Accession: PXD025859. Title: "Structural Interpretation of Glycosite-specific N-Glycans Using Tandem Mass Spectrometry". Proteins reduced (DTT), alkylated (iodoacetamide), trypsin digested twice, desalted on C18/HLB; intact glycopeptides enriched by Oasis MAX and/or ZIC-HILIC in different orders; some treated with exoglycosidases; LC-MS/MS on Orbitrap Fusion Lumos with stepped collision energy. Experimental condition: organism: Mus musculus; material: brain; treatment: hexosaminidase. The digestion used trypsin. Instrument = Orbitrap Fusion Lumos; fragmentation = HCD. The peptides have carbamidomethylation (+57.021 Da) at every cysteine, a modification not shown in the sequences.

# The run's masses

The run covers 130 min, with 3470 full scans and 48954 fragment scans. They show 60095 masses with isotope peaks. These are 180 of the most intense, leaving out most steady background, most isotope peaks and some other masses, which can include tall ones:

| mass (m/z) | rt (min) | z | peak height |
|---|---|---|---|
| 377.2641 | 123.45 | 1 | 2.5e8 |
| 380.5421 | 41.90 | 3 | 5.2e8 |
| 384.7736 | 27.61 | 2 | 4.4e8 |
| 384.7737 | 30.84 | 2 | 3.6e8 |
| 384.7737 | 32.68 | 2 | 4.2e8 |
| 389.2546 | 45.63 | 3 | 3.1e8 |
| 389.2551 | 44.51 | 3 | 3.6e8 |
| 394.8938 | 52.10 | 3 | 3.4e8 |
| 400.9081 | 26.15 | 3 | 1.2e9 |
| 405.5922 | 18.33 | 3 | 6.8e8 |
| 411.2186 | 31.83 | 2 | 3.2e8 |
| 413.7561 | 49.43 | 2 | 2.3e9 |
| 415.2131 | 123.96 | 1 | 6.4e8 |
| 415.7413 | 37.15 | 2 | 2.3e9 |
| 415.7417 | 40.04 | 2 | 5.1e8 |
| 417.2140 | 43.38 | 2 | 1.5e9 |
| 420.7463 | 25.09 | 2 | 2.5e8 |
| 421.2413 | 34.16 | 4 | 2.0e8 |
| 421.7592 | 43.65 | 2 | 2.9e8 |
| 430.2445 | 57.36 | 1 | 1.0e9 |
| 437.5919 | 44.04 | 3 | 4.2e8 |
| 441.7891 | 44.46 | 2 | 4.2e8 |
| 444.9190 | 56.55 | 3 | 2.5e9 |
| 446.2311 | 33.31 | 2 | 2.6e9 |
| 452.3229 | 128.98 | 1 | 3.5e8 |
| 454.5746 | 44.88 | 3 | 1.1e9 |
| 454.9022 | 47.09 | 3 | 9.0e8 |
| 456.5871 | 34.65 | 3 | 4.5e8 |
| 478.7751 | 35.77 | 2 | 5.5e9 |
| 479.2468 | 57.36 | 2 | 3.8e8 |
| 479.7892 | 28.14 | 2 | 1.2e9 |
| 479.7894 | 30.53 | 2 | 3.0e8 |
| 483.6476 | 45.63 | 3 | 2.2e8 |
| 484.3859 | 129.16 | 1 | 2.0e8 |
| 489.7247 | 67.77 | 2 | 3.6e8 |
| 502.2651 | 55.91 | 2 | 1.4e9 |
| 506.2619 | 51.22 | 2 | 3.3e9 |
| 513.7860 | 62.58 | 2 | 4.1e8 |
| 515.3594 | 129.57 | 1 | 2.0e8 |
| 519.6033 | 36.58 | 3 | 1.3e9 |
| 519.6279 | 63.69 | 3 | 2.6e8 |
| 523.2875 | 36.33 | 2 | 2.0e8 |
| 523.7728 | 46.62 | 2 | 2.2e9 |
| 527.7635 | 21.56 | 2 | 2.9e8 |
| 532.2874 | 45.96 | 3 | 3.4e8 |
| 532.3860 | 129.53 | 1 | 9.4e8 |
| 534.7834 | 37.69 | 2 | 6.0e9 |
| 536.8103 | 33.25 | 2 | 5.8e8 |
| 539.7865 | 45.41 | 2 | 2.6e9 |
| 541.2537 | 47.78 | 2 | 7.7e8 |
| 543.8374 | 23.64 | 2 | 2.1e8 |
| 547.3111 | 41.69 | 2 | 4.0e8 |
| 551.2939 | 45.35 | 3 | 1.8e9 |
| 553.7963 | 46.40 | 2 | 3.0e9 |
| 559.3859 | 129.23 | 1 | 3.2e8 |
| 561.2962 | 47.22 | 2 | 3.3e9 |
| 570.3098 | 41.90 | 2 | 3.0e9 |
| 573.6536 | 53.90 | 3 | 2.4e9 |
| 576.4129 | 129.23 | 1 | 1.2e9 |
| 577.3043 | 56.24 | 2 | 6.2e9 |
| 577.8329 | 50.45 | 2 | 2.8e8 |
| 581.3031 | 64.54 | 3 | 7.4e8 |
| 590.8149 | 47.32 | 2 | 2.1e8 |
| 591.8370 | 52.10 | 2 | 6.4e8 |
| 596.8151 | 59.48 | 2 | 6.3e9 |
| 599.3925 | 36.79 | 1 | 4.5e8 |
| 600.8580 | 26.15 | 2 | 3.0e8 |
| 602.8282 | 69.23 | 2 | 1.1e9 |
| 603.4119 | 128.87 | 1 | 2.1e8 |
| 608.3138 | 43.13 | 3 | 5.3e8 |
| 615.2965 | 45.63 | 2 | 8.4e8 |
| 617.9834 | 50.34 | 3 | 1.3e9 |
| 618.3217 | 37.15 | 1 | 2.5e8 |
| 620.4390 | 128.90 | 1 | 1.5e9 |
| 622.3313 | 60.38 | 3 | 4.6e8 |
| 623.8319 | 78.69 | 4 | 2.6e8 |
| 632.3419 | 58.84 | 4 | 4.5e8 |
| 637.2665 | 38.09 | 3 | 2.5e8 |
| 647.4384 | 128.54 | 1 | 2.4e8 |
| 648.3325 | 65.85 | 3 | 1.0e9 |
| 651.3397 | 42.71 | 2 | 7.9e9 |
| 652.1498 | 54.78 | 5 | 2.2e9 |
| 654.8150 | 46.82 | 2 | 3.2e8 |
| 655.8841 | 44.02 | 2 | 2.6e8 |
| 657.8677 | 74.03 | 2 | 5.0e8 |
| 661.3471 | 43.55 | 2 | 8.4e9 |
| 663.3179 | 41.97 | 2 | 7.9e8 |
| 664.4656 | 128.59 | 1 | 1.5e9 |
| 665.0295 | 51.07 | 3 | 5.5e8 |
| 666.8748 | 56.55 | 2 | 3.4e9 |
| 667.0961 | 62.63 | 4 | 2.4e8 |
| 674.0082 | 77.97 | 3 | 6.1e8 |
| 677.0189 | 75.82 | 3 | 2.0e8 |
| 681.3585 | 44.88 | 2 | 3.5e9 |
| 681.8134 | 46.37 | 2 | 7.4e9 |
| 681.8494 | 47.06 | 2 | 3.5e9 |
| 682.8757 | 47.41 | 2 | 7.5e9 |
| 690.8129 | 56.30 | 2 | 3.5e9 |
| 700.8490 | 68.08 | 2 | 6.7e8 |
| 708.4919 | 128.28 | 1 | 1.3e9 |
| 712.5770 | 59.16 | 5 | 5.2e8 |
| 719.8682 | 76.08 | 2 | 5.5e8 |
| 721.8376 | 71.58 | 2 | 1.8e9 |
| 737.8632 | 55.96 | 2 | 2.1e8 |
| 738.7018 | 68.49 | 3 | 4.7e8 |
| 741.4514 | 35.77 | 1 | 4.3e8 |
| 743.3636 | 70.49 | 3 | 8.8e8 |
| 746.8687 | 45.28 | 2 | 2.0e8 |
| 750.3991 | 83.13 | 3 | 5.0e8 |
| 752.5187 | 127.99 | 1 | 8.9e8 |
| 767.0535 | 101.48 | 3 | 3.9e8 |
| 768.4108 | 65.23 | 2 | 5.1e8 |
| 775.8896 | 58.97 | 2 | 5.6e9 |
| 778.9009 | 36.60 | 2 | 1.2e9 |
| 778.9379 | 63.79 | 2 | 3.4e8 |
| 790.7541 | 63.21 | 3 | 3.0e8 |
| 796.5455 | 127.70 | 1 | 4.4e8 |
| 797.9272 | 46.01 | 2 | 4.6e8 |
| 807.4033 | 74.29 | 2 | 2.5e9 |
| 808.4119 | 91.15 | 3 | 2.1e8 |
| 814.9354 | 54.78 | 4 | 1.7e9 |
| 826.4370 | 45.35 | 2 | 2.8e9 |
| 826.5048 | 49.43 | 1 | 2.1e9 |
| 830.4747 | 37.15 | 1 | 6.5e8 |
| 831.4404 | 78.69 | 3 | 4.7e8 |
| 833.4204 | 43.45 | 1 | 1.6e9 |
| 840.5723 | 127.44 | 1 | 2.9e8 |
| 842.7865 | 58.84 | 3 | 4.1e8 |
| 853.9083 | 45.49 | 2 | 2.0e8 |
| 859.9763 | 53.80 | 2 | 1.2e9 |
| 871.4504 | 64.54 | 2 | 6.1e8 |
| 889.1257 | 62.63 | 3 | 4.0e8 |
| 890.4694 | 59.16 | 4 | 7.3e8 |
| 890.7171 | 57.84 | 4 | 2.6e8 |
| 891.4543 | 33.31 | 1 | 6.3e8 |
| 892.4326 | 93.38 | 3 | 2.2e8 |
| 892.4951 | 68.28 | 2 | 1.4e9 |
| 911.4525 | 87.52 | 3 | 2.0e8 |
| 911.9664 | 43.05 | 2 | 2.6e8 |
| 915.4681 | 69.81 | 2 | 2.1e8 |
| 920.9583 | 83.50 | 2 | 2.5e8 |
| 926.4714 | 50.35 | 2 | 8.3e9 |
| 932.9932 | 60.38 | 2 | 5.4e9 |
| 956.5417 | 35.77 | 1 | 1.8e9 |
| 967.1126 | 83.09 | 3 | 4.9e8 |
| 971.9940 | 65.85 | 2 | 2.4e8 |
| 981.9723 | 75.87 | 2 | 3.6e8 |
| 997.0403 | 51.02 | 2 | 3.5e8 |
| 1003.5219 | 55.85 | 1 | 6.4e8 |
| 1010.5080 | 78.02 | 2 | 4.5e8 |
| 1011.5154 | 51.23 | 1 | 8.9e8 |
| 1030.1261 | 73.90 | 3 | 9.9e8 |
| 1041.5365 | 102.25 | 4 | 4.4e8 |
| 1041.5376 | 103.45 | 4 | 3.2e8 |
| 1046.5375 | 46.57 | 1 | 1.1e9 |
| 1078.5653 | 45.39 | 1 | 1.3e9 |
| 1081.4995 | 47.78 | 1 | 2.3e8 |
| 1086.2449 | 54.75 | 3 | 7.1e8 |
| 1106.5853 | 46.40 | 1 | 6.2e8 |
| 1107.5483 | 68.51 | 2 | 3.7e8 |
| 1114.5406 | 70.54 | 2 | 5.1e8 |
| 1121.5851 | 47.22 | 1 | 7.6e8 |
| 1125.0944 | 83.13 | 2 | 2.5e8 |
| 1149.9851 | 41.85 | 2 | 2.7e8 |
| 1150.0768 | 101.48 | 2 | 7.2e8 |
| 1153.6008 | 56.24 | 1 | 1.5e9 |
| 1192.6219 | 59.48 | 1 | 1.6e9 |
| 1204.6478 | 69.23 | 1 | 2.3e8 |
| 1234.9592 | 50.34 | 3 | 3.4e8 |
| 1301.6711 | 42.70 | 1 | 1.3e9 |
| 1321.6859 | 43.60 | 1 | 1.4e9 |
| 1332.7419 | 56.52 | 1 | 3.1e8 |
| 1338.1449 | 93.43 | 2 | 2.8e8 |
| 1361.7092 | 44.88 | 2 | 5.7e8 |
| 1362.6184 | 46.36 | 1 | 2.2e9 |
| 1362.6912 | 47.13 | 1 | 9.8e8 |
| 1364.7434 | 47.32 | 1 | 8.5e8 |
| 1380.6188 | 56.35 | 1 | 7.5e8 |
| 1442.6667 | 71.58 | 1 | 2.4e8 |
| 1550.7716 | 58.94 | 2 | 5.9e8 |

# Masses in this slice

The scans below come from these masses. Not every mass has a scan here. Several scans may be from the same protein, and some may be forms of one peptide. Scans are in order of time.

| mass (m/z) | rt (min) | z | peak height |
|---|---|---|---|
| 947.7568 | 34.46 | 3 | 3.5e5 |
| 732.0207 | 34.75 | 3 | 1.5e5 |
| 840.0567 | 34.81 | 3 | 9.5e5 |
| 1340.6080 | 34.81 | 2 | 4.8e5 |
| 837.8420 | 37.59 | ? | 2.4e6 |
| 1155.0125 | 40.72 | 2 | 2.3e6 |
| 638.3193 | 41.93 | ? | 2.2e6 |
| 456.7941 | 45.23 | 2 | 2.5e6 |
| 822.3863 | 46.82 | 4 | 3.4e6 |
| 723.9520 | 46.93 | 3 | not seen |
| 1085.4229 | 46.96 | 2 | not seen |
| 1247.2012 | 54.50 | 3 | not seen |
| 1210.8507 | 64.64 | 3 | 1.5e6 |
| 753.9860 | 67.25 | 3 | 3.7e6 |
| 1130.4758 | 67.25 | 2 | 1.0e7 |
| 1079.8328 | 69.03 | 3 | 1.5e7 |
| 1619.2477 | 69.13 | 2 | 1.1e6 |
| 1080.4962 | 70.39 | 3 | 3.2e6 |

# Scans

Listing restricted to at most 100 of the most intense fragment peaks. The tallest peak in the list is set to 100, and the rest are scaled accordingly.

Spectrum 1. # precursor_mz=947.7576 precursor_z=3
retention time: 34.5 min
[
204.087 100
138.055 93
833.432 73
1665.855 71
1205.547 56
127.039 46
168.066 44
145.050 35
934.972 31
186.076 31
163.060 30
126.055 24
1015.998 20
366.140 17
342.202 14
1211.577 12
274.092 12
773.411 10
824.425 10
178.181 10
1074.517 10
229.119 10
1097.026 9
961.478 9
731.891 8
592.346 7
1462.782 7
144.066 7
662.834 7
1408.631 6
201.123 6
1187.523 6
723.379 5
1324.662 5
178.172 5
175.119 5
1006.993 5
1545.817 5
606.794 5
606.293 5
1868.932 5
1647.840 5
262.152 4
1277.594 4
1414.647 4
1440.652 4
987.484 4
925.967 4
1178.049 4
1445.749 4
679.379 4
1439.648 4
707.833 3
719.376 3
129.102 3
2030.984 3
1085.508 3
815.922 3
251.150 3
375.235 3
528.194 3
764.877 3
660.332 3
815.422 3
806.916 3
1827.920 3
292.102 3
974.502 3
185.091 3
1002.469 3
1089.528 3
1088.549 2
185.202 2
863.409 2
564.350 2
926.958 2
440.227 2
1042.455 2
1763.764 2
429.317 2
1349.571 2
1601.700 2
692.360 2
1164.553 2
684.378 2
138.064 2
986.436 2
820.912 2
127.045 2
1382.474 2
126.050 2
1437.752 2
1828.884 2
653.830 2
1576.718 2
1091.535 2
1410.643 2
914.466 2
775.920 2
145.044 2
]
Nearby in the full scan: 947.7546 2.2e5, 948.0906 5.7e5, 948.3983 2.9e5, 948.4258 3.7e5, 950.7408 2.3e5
Possible sequences:
1) DIILHSTGHNISR with an N-glycan of about 1378 Da, composition not settled - 0.90
From: Leucyl-cystinyl aminopeptidase (Lnpep, Q8C129)
Interpreted peaks: 175.119 y1, 262.152 y2, 375.235 y3, 229.119 b2, 342.202 b3, 592.346 b5, 679.379 b6, 974.502 b9, 1088.549 b10, 201.123 a2, 564.350 a5, 138.055 ox HexNAc fragment, 144.066 ox HexNAc fragment, 168.066 ox HexNAc-2H2O, 186.076 ox HexNAc-H2O, 204.087 ox HexNAc, 366.140 ox HexHexNAc, 528.194 ox Hex2HexNAc, 731.891 Y0(2+), 833.432 Y1(2+), 934.972 Y2(2+), 1015.998 Y3(2+), 1097.026 Y4(2+), 1178.049 Y5(2+), 1462.782 Y0, 1665.855 Y1, 1868.932 Y2, 2030.984 Y3, 251.150 int(LH)

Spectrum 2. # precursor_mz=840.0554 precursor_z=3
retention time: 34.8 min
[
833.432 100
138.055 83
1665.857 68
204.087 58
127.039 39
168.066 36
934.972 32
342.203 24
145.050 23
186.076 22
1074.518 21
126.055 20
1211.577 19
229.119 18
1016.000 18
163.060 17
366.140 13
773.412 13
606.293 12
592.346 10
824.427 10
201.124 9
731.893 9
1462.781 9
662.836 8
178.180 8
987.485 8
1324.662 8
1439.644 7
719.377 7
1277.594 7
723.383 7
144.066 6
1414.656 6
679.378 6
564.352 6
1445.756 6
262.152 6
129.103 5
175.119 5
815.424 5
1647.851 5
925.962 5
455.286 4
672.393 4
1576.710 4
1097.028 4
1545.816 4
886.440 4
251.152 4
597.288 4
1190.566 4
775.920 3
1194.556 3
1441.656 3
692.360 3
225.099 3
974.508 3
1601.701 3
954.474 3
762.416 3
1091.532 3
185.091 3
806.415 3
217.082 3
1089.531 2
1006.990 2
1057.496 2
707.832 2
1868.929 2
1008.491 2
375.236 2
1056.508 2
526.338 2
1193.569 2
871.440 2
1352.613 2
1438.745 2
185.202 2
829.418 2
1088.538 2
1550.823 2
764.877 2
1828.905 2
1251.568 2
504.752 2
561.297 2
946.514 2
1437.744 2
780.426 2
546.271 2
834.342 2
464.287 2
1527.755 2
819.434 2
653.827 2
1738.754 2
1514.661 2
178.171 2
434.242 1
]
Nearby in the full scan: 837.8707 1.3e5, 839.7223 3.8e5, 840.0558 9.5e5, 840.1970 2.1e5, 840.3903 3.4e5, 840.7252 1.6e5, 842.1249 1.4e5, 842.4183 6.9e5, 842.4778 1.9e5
Possible sequences:
1) DIILHSTGHN(HexNAc2Hex4)ISR at M+1 - 0.90
From: Leucyl-cystinyl aminopeptidase (Lnpep, Q8C129)
Interpreted peaks: 175.119 y1, 262.152 y2, 375.236 y3, 871.440 y8, 1008.491 y9, 504.752 y9(2+), 561.297 y10(2+), 229.119 b2, 342.203 b3, 455.286 b4, 592.346 b5, 679.378 b6, 780.426 b7, 974.508 b9, 762.416 b7-H2O, 819.434 b8-H2O, 201.124 a2, 564.352 a5, 946.514 a9, 138.055 ox HexNAc fragment, 144.066 ox HexNAc fragment, 168.066 ox HexNAc-2H2O, 186.076 ox HexNAc-H2O, 204.087 ox HexNAc, 366.140 ox HexHexNAc, 731.893 Y0(2+), 833.432 Y1(2+), 934.972 Y2(2+), 1016.000 Y3(2+), 1097.028 Y4(2+), 1462.781 Y0, 1665.857 Y1, 1868.929 Y2, 225.099 int(HS), 251.152 int(LH)

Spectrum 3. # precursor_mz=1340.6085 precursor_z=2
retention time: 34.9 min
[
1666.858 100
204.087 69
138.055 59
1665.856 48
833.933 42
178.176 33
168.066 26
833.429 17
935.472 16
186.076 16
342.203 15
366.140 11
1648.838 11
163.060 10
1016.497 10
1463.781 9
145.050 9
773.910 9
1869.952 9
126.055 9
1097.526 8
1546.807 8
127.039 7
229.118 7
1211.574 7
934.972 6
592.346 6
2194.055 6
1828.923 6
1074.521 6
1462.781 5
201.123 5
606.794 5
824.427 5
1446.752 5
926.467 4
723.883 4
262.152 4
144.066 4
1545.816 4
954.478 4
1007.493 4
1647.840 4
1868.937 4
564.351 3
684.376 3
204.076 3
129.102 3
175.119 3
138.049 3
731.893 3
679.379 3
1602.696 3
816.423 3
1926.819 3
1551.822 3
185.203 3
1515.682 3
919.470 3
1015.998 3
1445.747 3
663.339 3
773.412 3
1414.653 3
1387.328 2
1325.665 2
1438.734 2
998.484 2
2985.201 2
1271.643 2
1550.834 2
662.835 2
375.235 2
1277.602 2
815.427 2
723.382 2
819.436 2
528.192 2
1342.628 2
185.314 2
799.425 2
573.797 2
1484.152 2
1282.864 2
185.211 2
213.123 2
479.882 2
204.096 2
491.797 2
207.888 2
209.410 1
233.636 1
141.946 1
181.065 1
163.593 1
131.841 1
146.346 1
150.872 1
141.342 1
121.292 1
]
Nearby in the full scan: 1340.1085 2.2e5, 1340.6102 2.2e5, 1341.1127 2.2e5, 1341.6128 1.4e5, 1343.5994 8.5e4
Possible sequences:
1) DIILHSTGHN(HexNAc2Hex5)ISR at M+1 - 0.90
From: Leucyl-cystinyl aminopeptidase (Lnpep, Q8C129)
Interpreted peaks: 175.119 y1, 262.152 y2, 375.235 y3, 229.118 b2, 342.203 b3, 592.346 b5, 679.379 b6, 819.436 b8-H2O, 1271.643 b12-NH3, 201.123 a2, 564.351 a5, 138.055 ox HexNAc fragment, 144.066 ox HexNAc fragment, 168.066 ox HexNAc-2H2O, 186.076 ox HexNAc-H2O, 204.087 ox HexNAc, 366.140 ox HexHexNAc, 528.192 ox Hex2HexNAc, 731.893 Y0(2+), 833.429 Y1(2+), 934.972 Y2(2+), 1015.998 Y3(2+), 1462.781 Y0, 1665.856 Y1, 1868.937 Y2, 833.933 Y1(2+) 13C, 935.472 Y2(2+) 13C, 1016.497 Y3(2+) 13C, 1463.781 Y0 13C, 1666.858 Y1 13C, 1869.952 Y2 13C

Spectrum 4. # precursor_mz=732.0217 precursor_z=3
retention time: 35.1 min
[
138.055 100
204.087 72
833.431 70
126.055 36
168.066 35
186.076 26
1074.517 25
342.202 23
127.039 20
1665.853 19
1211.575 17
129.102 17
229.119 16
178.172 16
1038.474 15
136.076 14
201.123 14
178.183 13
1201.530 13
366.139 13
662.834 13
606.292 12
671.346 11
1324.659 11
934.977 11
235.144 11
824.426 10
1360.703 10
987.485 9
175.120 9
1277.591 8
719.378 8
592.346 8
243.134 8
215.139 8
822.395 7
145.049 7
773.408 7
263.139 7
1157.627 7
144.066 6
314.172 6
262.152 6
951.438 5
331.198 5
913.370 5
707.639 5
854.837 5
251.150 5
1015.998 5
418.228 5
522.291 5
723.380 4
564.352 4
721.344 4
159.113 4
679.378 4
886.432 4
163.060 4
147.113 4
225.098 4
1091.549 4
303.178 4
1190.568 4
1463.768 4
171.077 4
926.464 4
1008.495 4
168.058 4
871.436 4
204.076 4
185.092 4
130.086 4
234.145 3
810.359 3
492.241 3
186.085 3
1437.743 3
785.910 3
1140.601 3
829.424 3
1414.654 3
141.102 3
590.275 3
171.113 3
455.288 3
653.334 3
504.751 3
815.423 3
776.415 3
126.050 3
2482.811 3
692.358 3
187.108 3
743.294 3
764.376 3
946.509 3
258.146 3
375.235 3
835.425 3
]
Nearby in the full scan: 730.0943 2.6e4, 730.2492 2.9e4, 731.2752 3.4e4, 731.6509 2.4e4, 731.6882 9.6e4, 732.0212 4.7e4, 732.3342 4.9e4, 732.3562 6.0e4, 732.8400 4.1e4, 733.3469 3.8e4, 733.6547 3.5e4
Possible sequences:
1) DIILHSTGHN(HexNAc2Hex2)ISR at M+1 - 0.90
From: Leucyl-cystinyl aminopeptidase (Lnpep, Q8C129)
Interpreted peaks: 175.120 y1, 262.152 y2, 375.235 y3, 871.436 y8, 1008.495 y9, 504.751 y9(2+), 229.119 b2, 342.202 b3, 455.288 b4, 592.346 b5, 679.378 b6, 201.123 a2, 564.352 a5, 138.055 ox HexNAc fragment, 144.066 ox HexNAc fragment, 168.066 ox HexNAc-2H2O, 186.076 ox HexNAc-H2O, 204.087 ox HexNAc, 366.139 ox HexHexNAc, 833.431 Y1(2+), 934.977 Y2(2+), 1015.998 Y3(2+), 1665.853 Y1, 225.098 int(HS), 251.150 int(LH)

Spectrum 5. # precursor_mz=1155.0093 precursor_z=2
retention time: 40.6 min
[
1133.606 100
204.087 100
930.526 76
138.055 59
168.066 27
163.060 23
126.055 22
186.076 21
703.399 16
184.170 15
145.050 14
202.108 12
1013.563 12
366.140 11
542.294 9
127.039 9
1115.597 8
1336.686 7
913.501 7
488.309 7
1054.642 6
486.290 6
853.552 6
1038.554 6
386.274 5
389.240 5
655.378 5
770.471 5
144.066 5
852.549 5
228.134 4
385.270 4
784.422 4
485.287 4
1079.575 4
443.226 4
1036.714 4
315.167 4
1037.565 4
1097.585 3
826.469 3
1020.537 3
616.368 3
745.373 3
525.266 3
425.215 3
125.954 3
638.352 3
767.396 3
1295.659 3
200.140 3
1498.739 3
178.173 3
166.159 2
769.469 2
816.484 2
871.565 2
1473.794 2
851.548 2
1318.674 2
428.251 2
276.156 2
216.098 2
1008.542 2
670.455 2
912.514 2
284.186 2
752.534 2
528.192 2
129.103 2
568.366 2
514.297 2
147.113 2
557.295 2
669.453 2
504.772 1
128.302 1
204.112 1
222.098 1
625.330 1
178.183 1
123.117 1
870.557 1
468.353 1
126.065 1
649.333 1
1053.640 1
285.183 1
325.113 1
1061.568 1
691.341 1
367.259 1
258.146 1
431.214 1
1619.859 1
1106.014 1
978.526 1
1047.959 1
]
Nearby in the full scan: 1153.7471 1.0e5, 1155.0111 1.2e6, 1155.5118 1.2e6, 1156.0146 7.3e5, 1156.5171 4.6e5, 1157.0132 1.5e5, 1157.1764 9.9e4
Possible sequences:
1) N(HexNAc2Hex6)ISQVLEK - 0.90
From: Disintegrin and metalloproteinase domain-containing protein 10 (Adam10, O35598)
Interpreted peaks: 147.113 y1, 276.156 y2, 389.240 y3, 488.309 y4, 616.368 y5, 703.399 y6, 816.484 y7, 228.134 b2, 315.167 b3, 443.226 b4, 542.294 b5, 655.378 b6, 784.422 b7, 129.103 y1-H2O, 258.146 y2-H2O, 425.215 b4-H2O, 525.266 b5-NH3, 638.352 b6-NH3, 767.396 b7-NH3, 200.140 a2, 514.297 a5, 138.055 ox HexNAc fragment, 144.066 ox HexNAc fragment, 168.066 ox HexNAc-2H2O, 186.076 ox HexNAc-H2O, 204.087 ox HexNAc, 366.140 ox HexHexNAc, 528.192 ox Hex2HexNAc, 930.526 Y0, 1133.606 Y1, 1336.686 Y2, 1498.739 Y3, 216.098 int(SQ), 428.251 int(ISQV)

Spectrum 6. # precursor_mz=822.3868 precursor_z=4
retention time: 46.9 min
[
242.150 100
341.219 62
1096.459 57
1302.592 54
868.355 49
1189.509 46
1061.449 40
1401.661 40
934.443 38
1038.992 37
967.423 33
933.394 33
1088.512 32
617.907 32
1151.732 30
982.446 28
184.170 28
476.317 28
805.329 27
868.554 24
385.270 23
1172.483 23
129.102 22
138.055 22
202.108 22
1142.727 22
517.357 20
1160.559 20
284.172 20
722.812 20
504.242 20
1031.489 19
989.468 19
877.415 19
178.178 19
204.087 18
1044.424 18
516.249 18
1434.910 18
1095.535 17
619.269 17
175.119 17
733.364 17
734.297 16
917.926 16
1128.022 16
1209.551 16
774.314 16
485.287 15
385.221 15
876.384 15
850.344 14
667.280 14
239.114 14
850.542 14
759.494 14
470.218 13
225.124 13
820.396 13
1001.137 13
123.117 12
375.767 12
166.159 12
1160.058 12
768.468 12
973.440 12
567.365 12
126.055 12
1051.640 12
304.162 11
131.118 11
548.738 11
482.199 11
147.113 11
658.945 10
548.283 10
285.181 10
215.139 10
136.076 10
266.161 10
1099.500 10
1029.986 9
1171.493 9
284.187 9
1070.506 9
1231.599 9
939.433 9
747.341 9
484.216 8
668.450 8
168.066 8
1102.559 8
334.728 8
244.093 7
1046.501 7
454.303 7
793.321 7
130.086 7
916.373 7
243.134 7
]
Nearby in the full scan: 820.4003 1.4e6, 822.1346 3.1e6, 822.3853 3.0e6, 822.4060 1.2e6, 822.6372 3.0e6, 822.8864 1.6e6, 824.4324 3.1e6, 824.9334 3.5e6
Possible sequences:
1) NETHGQGSGVEILENRPYTDGPGGSGQYTHK at M+1 - 0.90
From: Membrane-associated phosphatidylinositol transfer protein 2 (Pitpnm2, Q6ZPQ6)
Interpreted peaks: 147.113 y1, 284.172 y2, 385.221 y3, 548.283 y4, 733.364 y6, 820.396 y7, 877.415 y8, 934.443 y9, 1031.489 y10, 516.249 y10(2+), 1088.512 y11, 917.926 y17(2+), 982.446 y18(2+), 1038.992 y19(2+), 1095.535 y20(2+), 1160.058 y21(2+), 244.093 b2, 482.199 b4, 667.280 b6, 868.355 b9, 967.423 b10, 484.216 b10(2+), 1096.459 b11, 548.738 b11(2+), 1209.551 b12, 1099.500 b20(2+), 1128.022 b21(2+), 129.102 y1-H2O, 130.086 y1-NH3, 266.161 y2-H2O, 1070.506 y11-H2O, 973.440 y18-H2O(2+), 1029.986 y19-H2O(2+), 793.321 b8-H2O, 850.344 b9-H2O, 939.433 a10, 136.076 imm. Y, 1160.559 y21(2+) 13C
Likely co-fragmented peptide: IQVLQQQADDAEER/2 at m/z 821.91, with 175.119 y1, 242.150 b2, 304.162 y2, 341.219 b3, 454.303 b4, 504.242 y4, 619.269 y5, 734.297 y6, 805.329 y7, 933.394 y8, 1061.449 y9, 1189.509 y10, 1302.592 y11, 1401.661 y12

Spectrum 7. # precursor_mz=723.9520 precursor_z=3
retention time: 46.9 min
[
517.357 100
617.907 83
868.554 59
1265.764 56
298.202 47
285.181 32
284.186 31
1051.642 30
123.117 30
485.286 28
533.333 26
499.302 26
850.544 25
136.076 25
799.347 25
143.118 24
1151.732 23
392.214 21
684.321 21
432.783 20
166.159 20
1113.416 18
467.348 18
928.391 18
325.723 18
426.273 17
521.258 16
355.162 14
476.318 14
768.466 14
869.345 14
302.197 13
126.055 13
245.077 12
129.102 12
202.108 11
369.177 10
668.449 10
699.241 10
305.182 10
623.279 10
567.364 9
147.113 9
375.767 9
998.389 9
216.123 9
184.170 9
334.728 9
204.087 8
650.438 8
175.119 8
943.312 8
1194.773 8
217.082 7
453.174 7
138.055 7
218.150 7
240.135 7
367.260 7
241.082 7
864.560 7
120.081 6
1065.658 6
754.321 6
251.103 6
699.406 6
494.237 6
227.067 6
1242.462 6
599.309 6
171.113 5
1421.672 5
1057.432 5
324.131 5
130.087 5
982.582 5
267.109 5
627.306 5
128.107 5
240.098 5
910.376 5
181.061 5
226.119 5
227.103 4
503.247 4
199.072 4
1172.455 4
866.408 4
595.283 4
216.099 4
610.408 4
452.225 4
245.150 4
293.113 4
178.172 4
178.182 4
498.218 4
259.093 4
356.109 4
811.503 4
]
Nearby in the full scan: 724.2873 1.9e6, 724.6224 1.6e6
Possible sequences:
1) GLGEHEMDEDEEDYESSAK - 0.99
From: Leucyl-cystinyl aminopeptidase (Lnpep, Q8C129)
Interpreted peaks: 147.113 y1, 218.150 y2, 305.182 y3, 392.214 y4, 521.258 y5, 684.321 y6, 799.347 y7, 928.391 y8, 1057.432 y9, 1172.455 y10, 171.113 b2, 494.237 b5, 623.279 b6, 754.321 b7, 869.345 b8, 998.389 b9, 1113.416 b10, 1242.462 b11, 129.102 y1-H2O, 130.087 y1-NH3, 503.247 y5-H2O, 910.376 y8-H2O, 143.118 a2, 595.283 a6, 324.131 int(GEH), 453.174 int(GEHE), 136.076 imm. Y

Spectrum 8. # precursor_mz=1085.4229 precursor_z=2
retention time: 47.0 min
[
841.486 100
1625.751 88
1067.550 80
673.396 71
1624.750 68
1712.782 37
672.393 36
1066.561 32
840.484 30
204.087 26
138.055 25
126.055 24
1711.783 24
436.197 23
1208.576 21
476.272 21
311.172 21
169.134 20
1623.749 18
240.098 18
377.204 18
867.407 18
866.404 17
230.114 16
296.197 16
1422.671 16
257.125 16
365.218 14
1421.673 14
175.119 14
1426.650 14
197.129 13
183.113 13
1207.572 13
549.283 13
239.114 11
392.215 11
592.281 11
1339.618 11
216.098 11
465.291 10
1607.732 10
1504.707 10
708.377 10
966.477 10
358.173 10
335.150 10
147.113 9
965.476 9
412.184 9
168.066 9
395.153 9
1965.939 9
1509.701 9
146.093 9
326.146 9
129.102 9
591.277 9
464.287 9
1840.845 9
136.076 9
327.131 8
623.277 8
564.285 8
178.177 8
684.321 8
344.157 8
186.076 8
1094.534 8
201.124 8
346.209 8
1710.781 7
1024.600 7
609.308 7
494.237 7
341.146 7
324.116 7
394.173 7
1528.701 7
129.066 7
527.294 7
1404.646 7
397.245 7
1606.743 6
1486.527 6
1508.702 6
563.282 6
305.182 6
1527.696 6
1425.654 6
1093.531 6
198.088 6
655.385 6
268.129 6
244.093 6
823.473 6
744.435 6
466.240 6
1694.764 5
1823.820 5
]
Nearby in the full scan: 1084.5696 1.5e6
The same neutral mass as scan 7, in a different charge state and at about the same time. Recurring here: scan 7's b5, b6, y1, y3, y4 and y6.
Possible sequences:
1) GLGEHEMDEDEEDYESSAK - 0.90
From: Leucyl-cystinyl aminopeptidase (Lnpep, Q8C129)
Interpreted peaks: 147.113 y1, 305.182 y3, 392.215 y4, 684.321 y6, 494.237 b5, 623.277 b6, 1486.527 b13, 129.102 y1-H2O, 201.124 y2-NH3, 466.240 a5, 136.076 imm. Y

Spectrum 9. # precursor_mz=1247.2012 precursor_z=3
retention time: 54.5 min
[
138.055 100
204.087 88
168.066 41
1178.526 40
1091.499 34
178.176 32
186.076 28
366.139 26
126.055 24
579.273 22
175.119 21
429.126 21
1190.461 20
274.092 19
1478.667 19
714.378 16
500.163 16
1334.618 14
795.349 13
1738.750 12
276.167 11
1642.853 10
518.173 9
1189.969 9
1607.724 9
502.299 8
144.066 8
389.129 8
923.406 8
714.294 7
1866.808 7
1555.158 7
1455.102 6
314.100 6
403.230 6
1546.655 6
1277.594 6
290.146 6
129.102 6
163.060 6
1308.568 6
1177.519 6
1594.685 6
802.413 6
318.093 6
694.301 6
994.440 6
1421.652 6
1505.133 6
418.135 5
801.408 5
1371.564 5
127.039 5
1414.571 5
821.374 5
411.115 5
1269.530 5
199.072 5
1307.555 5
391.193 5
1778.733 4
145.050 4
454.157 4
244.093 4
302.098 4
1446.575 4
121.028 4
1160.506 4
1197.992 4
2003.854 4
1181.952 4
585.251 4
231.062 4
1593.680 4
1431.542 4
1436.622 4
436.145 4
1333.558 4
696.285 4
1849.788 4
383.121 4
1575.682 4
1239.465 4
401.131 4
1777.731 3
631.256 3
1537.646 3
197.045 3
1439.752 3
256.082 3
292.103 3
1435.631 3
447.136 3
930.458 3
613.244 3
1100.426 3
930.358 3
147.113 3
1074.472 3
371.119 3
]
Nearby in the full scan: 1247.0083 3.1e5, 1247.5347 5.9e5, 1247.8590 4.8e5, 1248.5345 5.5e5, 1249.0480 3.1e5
Possible sequences:
1) ESDDALTVNEETSEESHQMEGSGVSPAQTDSTSER - 0.99
From: Serine/threonine-protein phosphatase 4 regulatory subunit 2 (Ppp4r2, Q0VGB7)
Interpreted peaks: 175.119 y1, 391.193 y3, 579.273 y5, 694.301 y6, 795.349 y7, 923.406 y8, 994.440 y9, 1091.499 y10, 1178.526 y11, 1277.594 y12, 1334.618 y13, 1421.652 y14, 1478.667 y15, 1607.724 y16, 1738.750 y17, 1866.808 y18, 2003.854 y19, 1333.558 y25(2+), 1455.102 y27(2+), 1555.158 y29(2+), 447.136 b4, 518.173 b5, 631.256 b6, 1160.506 y11-H2O, 1849.788 y18-NH3, 1446.575 y27-NH3(2+), 1546.655 y29-NH3(2+), 199.072 b2-H2O, 314.100 b3-H2O, 429.126 b4-H2O, 500.163 b5-H2O, 613.244 b6-H2O, 714.294 b7-H2O, 302.098 int(DDA), 318.093 int(SDD), 389.129 int(SDDA)

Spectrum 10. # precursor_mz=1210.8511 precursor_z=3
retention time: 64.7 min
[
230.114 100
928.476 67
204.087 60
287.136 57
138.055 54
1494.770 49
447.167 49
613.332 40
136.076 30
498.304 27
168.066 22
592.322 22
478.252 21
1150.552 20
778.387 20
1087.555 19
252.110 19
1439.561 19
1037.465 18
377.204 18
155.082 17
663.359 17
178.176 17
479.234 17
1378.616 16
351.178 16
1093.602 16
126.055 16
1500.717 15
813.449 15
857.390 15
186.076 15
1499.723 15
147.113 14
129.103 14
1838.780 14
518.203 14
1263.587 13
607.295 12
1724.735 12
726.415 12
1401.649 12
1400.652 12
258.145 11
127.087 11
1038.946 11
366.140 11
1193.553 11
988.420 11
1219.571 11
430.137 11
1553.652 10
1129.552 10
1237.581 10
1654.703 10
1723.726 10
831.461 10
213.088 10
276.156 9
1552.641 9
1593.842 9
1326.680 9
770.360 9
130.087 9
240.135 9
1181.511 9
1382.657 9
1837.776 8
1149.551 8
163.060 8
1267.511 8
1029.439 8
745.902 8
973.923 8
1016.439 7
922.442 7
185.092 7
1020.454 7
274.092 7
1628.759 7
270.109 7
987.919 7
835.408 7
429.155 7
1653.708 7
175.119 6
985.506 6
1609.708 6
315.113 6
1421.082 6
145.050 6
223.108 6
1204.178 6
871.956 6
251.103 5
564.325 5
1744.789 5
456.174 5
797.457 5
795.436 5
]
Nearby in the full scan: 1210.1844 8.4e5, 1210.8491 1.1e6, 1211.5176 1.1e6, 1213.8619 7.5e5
Possible sequences:
1) RLLDDISN(deam)GYDDS(ph)EDGGHTLGDPSYSYETTEK - 0.90
From: Microtubule-associated protein 1B (MAP1B, P46821, Homo sapiens)
Interpreted peaks: 147.113 y1, 276.156 y2, 377.204 y3, 478.252 y4, 607.295 y5, 770.360 y6, 857.390 y7, 1020.454 y8, 498.304 b4, 613.332 b5, 726.415 b6, 813.449 b7, 928.476 b8, 985.506 b9, 1263.587 b11, 1378.616 b12, 129.103 y1-H2O, 130.087 y1-NH3, 258.145 y2-H2O, 127.087 b2-NH3(2+), 795.436 b7-H2O, 252.110 int(GGH), 270.109 int(GDP), 136.076 imm. Y

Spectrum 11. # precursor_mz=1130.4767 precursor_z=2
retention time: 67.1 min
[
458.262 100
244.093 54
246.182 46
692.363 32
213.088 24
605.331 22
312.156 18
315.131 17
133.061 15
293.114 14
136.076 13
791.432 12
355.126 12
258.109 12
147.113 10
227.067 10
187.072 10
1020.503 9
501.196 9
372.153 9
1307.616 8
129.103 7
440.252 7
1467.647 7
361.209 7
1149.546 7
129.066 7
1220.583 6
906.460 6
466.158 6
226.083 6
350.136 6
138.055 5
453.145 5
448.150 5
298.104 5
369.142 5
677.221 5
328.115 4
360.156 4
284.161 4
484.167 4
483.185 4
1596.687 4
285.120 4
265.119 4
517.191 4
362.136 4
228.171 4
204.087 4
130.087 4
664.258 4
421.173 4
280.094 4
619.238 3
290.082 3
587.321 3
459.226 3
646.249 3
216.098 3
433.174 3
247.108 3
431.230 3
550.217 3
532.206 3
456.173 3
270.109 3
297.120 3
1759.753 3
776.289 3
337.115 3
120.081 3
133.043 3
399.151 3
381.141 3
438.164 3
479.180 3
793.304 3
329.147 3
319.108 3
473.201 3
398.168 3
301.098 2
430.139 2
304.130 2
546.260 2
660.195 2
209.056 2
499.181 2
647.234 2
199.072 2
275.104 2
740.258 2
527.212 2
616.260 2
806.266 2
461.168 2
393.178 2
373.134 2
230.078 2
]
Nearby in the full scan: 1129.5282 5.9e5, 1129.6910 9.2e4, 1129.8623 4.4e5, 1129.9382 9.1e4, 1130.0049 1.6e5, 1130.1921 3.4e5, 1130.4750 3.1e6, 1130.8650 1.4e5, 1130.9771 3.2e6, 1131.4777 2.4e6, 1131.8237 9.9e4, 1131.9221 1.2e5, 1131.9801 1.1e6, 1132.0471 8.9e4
Possible sequences:
1) DQAGEYECSAENDVSFPDVK - 0.98
From: Neuronal growth regulator 1 (Negr1, Q80Z24)
Interpreted peaks: 147.113 y1, 246.182 y2, 361.209 y3, 458.262 y4, 605.331 y5, 692.363 y6, 791.432 y7, 906.460 y8, 1020.503 y9, 1149.546 y10, 1220.583 y11, 1307.616 y12, 1467.647 y13, 1596.687 y14, 1759.753 y15, 244.093 b2, 315.131 b3, 372.153 b4, 501.196 b5, 664.258 b6, 793.304 b7, 129.103 y1-H2O, 130.087 y1-NH3, 228.171 y2-H2O, 440.252 y4-H2O, 587.321 y5-H2O, 226.083 b2-H2O, 227.067 b2-NH3, 297.120 b3-H2O, 298.104 b3-NH3, 355.126 b4-NH3, 483.185 b5-H2O, 484.167 b5-NH3, 646.249 b6-H2O, 647.234 b6-NH3, 216.098 a2, 473.201 a5, 129.066 int(AG), 187.072 int(GE), 213.088 int(PD), 230.078 int(ND), 258.109 int(AGE), 265.119 int(EY-CO), 275.104 int(EY-H2O), 290.082 int(EC), 293.114 int(EY), 301.098 int(CSA-H2O), 312.156 int(PDV), 319.108 int(CSA), 329.147 int(NDV), 350.136 int(GEY), 360.156 int(FPD), 421.173 int(AGEY), 431.230 int(VSFP), 448.150 int(ECSA), 453.145 int(YEC), 459.226 int(FPDV), 479.180 int(GEYE), 120.081 imm. F, 133.043 imm. C(cam), 136.076 imm. Y

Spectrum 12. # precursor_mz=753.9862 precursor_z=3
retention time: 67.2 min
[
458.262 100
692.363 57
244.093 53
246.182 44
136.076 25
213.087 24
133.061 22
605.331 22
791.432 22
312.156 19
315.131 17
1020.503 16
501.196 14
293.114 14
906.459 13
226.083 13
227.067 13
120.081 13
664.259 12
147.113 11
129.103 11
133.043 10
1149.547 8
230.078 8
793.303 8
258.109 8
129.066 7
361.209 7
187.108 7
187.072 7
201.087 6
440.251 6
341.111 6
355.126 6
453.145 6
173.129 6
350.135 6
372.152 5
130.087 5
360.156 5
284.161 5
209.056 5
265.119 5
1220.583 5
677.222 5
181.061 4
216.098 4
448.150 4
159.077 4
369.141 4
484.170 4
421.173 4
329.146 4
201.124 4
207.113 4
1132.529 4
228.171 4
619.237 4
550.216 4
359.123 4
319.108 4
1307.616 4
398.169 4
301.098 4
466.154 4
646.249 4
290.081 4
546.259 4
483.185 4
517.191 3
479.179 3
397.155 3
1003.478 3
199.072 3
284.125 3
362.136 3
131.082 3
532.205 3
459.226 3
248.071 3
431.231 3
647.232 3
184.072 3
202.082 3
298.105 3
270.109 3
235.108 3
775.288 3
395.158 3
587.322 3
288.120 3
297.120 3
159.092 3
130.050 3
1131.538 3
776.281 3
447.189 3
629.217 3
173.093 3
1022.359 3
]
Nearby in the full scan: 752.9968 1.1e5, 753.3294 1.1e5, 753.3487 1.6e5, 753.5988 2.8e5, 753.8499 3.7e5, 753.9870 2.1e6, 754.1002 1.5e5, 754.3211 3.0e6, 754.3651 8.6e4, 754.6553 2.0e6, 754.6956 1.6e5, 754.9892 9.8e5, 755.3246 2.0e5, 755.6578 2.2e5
The same neutral mass as scan 11, in a different charge state and at about the same time. Shared peaks include scan 11's y5, y6, y7, y8, y9, y10, y11 and y12.
Possible sequences:
1) DQAGEYECSAENDVSFPDVK - 0.98
From: Neuronal growth regulator 1 (Negr1, Q80Z24)
Interpreted peaks: 147.113 y1, 246.182 y2, 361.209 y3, 458.262 y4, 605.331 y5, 692.363 y6, 791.432 y7, 906.459 y8, 1020.503 y9, 1149.547 y10, 1220.583 y11, 1307.616 y12, 244.093 b2, 315.131 b3, 372.152 b4, 501.196 b5, 664.259 b6, 793.303 b7, 129.103 y1-H2O, 130.087 y1-NH3, 228.171 y2-H2O, 440.251 y4-H2O, 587.322 y5-H2O, 1003.478 y9-NH3, 1131.538 y10-H2O, 1132.529 y10-NH3, 226.083 b2-H2O, 227.067 b2-NH3, 297.120 b3-H2O, 298.105 b3-NH3, 355.126 b4-NH3, 483.185 b5-H2O, 484.170 b5-NH3, 646.249 b6-H2O, 647.232 b6-NH3, 775.288 b7-H2O, 776.281 b7-NH3, 1022.359 b9-H2O, 216.098 a2, 129.066 int(AG), 131.082 int(SA-CO), 159.077 int(SA), 173.093 int(AE-CO), 187.072 int(GE), 187.108 int(VS), 201.087 int(AE), 202.082 int(ND-CO), 207.113 int(SF-CO), 213.087 int(PD), 230.078 int(ND), 235.108 int(SF), 248.071 int(CS), 258.109 int(AGE), 265.119 int(EY-CO), 270.109 int(SAE-H2O), 288.120 int(SAE), 290.081 int(EC), 293.114 int(EY), 301.098 int(CSA-H2O), 312.156 int(PDV), 319.108 int(CSA), 329.146 int(NDV), 341.111 int(END-H2O), 350.135 int(GEY), 359.123 int(END), 360.156 int(FPD), 421.173 int(AGEY), 431.231 int(VSFP), 447.189 int(SFPD), 448.150 int(ECSA), 453.145 int(YEC), 459.226 int(FPDV), 479.179 int(GEYE), 120.081 imm. F, 133.043 imm. C(cam), 136.076 imm. Y

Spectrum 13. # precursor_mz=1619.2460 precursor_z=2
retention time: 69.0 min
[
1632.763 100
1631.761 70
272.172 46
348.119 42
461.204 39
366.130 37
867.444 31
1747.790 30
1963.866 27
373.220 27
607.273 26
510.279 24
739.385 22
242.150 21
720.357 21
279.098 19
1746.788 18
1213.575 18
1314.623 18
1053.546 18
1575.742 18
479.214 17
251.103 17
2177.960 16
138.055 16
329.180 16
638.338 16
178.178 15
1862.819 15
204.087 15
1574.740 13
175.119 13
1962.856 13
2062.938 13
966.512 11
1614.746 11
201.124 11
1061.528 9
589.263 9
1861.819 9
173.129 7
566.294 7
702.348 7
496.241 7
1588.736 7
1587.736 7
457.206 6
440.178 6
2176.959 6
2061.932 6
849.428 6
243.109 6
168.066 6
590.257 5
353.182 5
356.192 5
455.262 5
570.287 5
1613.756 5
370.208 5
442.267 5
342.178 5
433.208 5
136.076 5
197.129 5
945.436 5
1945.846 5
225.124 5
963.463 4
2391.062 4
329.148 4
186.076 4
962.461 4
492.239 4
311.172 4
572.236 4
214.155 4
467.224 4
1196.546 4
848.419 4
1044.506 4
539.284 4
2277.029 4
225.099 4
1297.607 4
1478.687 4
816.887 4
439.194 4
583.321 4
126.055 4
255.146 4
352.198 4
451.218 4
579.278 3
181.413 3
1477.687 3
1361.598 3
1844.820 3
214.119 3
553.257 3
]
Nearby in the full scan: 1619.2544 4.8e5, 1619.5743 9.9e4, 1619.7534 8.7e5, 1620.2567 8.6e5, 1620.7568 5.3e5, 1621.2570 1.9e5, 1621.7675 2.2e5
Possible sequences:
1) DYSLQIQNVDVTDDGPYTCSVQTQHTPR - 0.99
From: Neuronal growth regulator 1 (Negr1, Q80Z24)
Interpreted peaks: 175.119 y1, 272.172 y2, 373.220 y3, 510.279 y4, 638.338 y5, 739.385 y6, 867.444 y7, 966.512 y8, 1053.546 y9, 1213.575 y10, 1314.623 y11, 1477.687 y12, 1574.740 y13, 1631.761 y14, 1746.788 y15, 1861.819 y16, 1962.856 y17, 2061.932 y18, 2176.959 y19, 279.098 b2, 366.130 b3, 479.214 b4, 607.273 b5, 720.357 b6, 848.419 b7, 962.461 b8, 1061.528 b9, 255.146 y2-NH3, 356.192 y3-NH3, 849.428 y7-H2O, 1196.546 y10-NH3, 1297.607 y11-NH3, 1613.756 y14-H2O, 1614.746 y14-NH3, 1945.846 y17-NH3, 348.119 b3-H2O, 461.204 b4-H2O, 589.263 b5-H2O, 702.348 b6-H2O, 945.436 b8-NH3, 1044.506 b9-NH3, 251.103 a2, 451.218 a4, 579.278 a5, 173.129 int(SL-CO), 201.124 int(SL), 214.119 int(NV), 214.155 int(LQ-CO), 242.150 int(LQ), 243.109 int(QN), 311.172 int(SLQ-H2O), 329.148 int(NVD), 329.180 int(SLQ), 342.178 int(QNV), 370.208 int(QIQ), 442.267 int(SLQI), 455.262 int(IQNV), 457.206 int(QNVD), 136.076 imm. Y, 963.463 b8 13C, 1478.687 y12 13C, 1575.742 y13 13C, 1632.763 y14 13C, 1747.790 y15 13C, 1862.819 y16 13C, 1963.866 y17 13C, 2062.938 y18 13C, 2177.960 y19 13C

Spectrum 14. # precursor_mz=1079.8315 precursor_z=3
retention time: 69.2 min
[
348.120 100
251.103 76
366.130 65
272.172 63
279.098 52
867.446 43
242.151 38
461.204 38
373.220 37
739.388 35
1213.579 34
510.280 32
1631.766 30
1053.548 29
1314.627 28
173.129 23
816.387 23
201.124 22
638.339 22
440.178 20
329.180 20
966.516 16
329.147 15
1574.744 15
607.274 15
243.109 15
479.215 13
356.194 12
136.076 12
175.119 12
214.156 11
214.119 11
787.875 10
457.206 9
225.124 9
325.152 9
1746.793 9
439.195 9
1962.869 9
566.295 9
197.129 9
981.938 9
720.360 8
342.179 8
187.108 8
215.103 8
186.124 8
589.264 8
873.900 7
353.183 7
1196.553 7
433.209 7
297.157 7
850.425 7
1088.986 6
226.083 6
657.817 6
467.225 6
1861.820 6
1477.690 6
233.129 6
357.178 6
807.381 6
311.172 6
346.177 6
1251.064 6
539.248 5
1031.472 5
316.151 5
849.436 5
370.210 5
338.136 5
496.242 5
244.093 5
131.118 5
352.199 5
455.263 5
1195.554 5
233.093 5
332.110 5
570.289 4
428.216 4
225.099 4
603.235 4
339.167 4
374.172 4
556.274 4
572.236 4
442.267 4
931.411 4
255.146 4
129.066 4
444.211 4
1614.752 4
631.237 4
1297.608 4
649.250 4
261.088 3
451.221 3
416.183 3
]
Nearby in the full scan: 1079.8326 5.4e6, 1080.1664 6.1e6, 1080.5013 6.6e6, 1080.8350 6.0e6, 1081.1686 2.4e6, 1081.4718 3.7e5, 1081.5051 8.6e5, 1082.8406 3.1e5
Same neutral mass as scan 13, at another charge and at about the same time. The peaks in common include scan 13's y10, y11, y12, y13, y14, y15, y16 and y17.
Possible sequences:
1) DYSLQIQNVDVTDDGPYTCSVQTQHTPR - 0.99
From: Neuronal growth regulator 1 (Negr1, Q80Z24)
Interpreted peaks: 175.119 y1, 272.172 y2, 373.220 y3, 510.280 y4, 638.339 y5, 739.388 y6, 867.446 y7, 966.516 y8, 1053.548 y9, 1213.579 y10, 1314.627 y11, 657.817 y11(2+), 1477.690 y12, 1574.744 y13, 787.875 y13(2+), 1631.766 y14, 816.387 y14(2+), 1746.793 y15, 873.900 y15(2+), 1861.820 y16, 931.411 y16(2+), 1962.869 y17, 981.938 y17(2+), 1031.472 y18(2+), 1088.986 y19(2+), 279.098 b2, 366.130 b3, 479.215 b4, 607.274 b5, 720.360 b6, 255.146 y2-NH3, 356.194 y3-NH3, 849.436 y7-H2O, 850.425 y7-NH3, 1196.553 y10-NH3, 1297.608 y11-NH3, 1614.752 y14-NH3, 807.381 y14-H2O(2+), 1251.064 y22-NH3(2+), 261.088 b2-H2O, 348.120 b3-H2O, 461.204 b4-H2O, 589.264 b5-H2O, 251.103 a2, 338.136 a3, 451.221 a4, 173.129 int(SL-CO), 186.124 int(NV-CO), 187.108 int(SV), 201.124 int(SL), 214.119 int(NV), 214.156 int(LQ-CO), 215.103 int(VD), 242.151 int(LQ), 243.109 int(QN), 311.172 int(SLQ-H2O), 316.151 int(DVT), 329.147 int(NVD), 329.180 int(SLQ), 332.110 int(TDD), 342.179 int(QNV), 370.210 int(QIQ), 428.216 int(NVDV), 442.267 int(SLQI), 455.263 int(IQNV), 457.206 int(QNVD), 136.076 imm. Y

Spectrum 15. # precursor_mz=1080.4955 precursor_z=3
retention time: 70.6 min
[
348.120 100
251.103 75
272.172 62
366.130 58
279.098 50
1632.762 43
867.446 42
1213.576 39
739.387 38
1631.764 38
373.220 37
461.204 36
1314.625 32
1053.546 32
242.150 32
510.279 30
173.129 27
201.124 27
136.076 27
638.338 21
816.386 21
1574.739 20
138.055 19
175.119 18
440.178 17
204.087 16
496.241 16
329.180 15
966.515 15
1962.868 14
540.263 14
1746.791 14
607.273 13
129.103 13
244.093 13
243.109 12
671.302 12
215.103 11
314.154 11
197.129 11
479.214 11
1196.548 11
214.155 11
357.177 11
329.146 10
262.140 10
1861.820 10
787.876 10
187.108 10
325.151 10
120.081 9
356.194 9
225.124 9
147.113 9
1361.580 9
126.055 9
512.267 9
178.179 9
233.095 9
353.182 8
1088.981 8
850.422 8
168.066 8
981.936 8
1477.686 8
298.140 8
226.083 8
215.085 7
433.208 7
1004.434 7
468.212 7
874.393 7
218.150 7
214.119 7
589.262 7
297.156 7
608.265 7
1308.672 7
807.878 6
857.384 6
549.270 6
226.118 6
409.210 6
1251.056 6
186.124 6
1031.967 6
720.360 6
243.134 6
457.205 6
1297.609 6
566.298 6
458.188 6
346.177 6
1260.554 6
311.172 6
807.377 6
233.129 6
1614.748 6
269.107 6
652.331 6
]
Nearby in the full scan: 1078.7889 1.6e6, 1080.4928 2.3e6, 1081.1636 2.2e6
Possible sequences:
1) DYSLQIQN(deam)VDVTDDGPYTCSVQTQHTPR at M+1 - 0.55
2) DYSLQIQ(deam)N(deam)VDVTDDGPYTCSVQTQHTPR - 0.15
3) DYSLQIQ(deam)NVDVTDDGPYTCSVQTQHTPR at M+1 - 0.15
The 1 Da shift has two readings: isotope or deamidation.
From: Neuronal growth regulator 1 (Negr1, Q80Z24)
Interpreted peaks for the first candidate: 175.119 y1, 272.172 y2, 373.220 y3, 510.279 y4, 638.338 y5, 739.387 y6, 867.446 y7, 966.515 y8, 1053.546 y9, 1213.576 y10, 1314.625 y11, 1477.686 y12, 1574.739 y13, 787.876 y13(2+), 1631.764 y14, 816.386 y14(2+), 1746.791 y15, 1861.820 y16, 1962.868 y17, 981.936 y17(2+), 1088.981 y19(2+), 279.098 b2, 366.130 b3, 479.214 b4, 607.273 b5, 720.360 b6, 356.194 y3-NH3, 850.422 y7-NH3, 1196.548 y10-NH3, 1297.609 y11-NH3, 1614.748 y14-NH3, 807.377 y14-H2O(2+), 807.878 y14-NH3(2+), 1251.056 y22-H2O(2+), 348.120 b3-H2O, 461.204 b4-H2O, 589.262 b5-H2O, 251.103 a2, 173.129 int(SL-CO), 187.108 int(SV), 201.124 int(SL), 214.155 int(LQ-CO), 215.103 int(N(deam)V), 242.150 int(LQ), 244.093 int(QN(deam)), 311.172 int(SLQ-H2O), 329.180 int(SLQ), 357.177 int(IQN(deam)), 458.188 int(QN(deam)VD), 136.076 imm. Y, 1632.762 y14 13C

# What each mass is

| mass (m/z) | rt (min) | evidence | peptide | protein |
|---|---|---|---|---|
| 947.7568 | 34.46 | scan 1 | DIILHSTGHNISR, glycosylated (about 1378 Da of glycan, composition uncertain) | Lnpep |
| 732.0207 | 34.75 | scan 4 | DIILHSTGHN(HexNAc2Hex2)ISR at M+1 | Lnpep |
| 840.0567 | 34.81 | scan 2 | DIILHSTGHN(HexNAc2Hex4)ISR at M+1 | Lnpep |
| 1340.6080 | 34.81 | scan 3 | DIILHSTGHN(HexNAc2Hex5)ISR at M+1 | Lnpep |
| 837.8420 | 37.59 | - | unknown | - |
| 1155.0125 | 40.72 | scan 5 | N(HexNAc2Hex6)ISQVLEK | Adam10 |
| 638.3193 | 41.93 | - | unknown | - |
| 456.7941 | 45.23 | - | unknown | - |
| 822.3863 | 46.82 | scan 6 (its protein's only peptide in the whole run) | NETHGQGSGVEILENRPYTDGPGGSGQYTHK at M+1 | Pitpnm2 (rests on one peptide) |
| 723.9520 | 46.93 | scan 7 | GLGEHEMDEDEEDYESSAK | Lnpep |
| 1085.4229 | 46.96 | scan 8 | GLGEHEMDEDEEDYESSAK | Lnpep |
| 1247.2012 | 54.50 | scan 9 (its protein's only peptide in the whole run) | ESDDALTVNEETSEESHQMEGSGVSPAQTDSTSER | Ppp4r2 (rests on one peptide) |
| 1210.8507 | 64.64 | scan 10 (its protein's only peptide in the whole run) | RLLDDISN(deam)GYDDS(ph)EDGGHTLGDPSYSYETTEK | MAP1B (rests on one peptide) |
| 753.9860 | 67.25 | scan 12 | DQAGEYECSAENDVSFPDVK | Negr1 |
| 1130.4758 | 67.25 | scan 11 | DQAGEYECSAENDVSFPDVK | Negr1 |
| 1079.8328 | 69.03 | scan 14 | DYSLQIQNVDVTDDGPYTCSVQTQHTPR | Negr1 |
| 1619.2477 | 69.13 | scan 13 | DYSLQIQNVDVTDDGPYTCSVQTQHTPR | Negr1 |
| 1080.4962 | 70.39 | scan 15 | DYSLQIQN(deam)VDVTDDGPYTCSVQTQHTPR at M+1 (uncertain) | Negr1 |

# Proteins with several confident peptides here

- Scans 1, 2, 3, 4, 7 and 8: 2 peptides of Leucyl-cystinyl aminopeptidase (Lnpep, Q8C129). These scans cover residues 57-75 and 206-218 of its 1025 residues.
- Scans 11, 12, 13, 14 and 15: 2 peptides of Neuronal growth regulator 1 (Negr1, Q80Z24). These scans cover residues 94-121 and 190-209 of its 348 residues.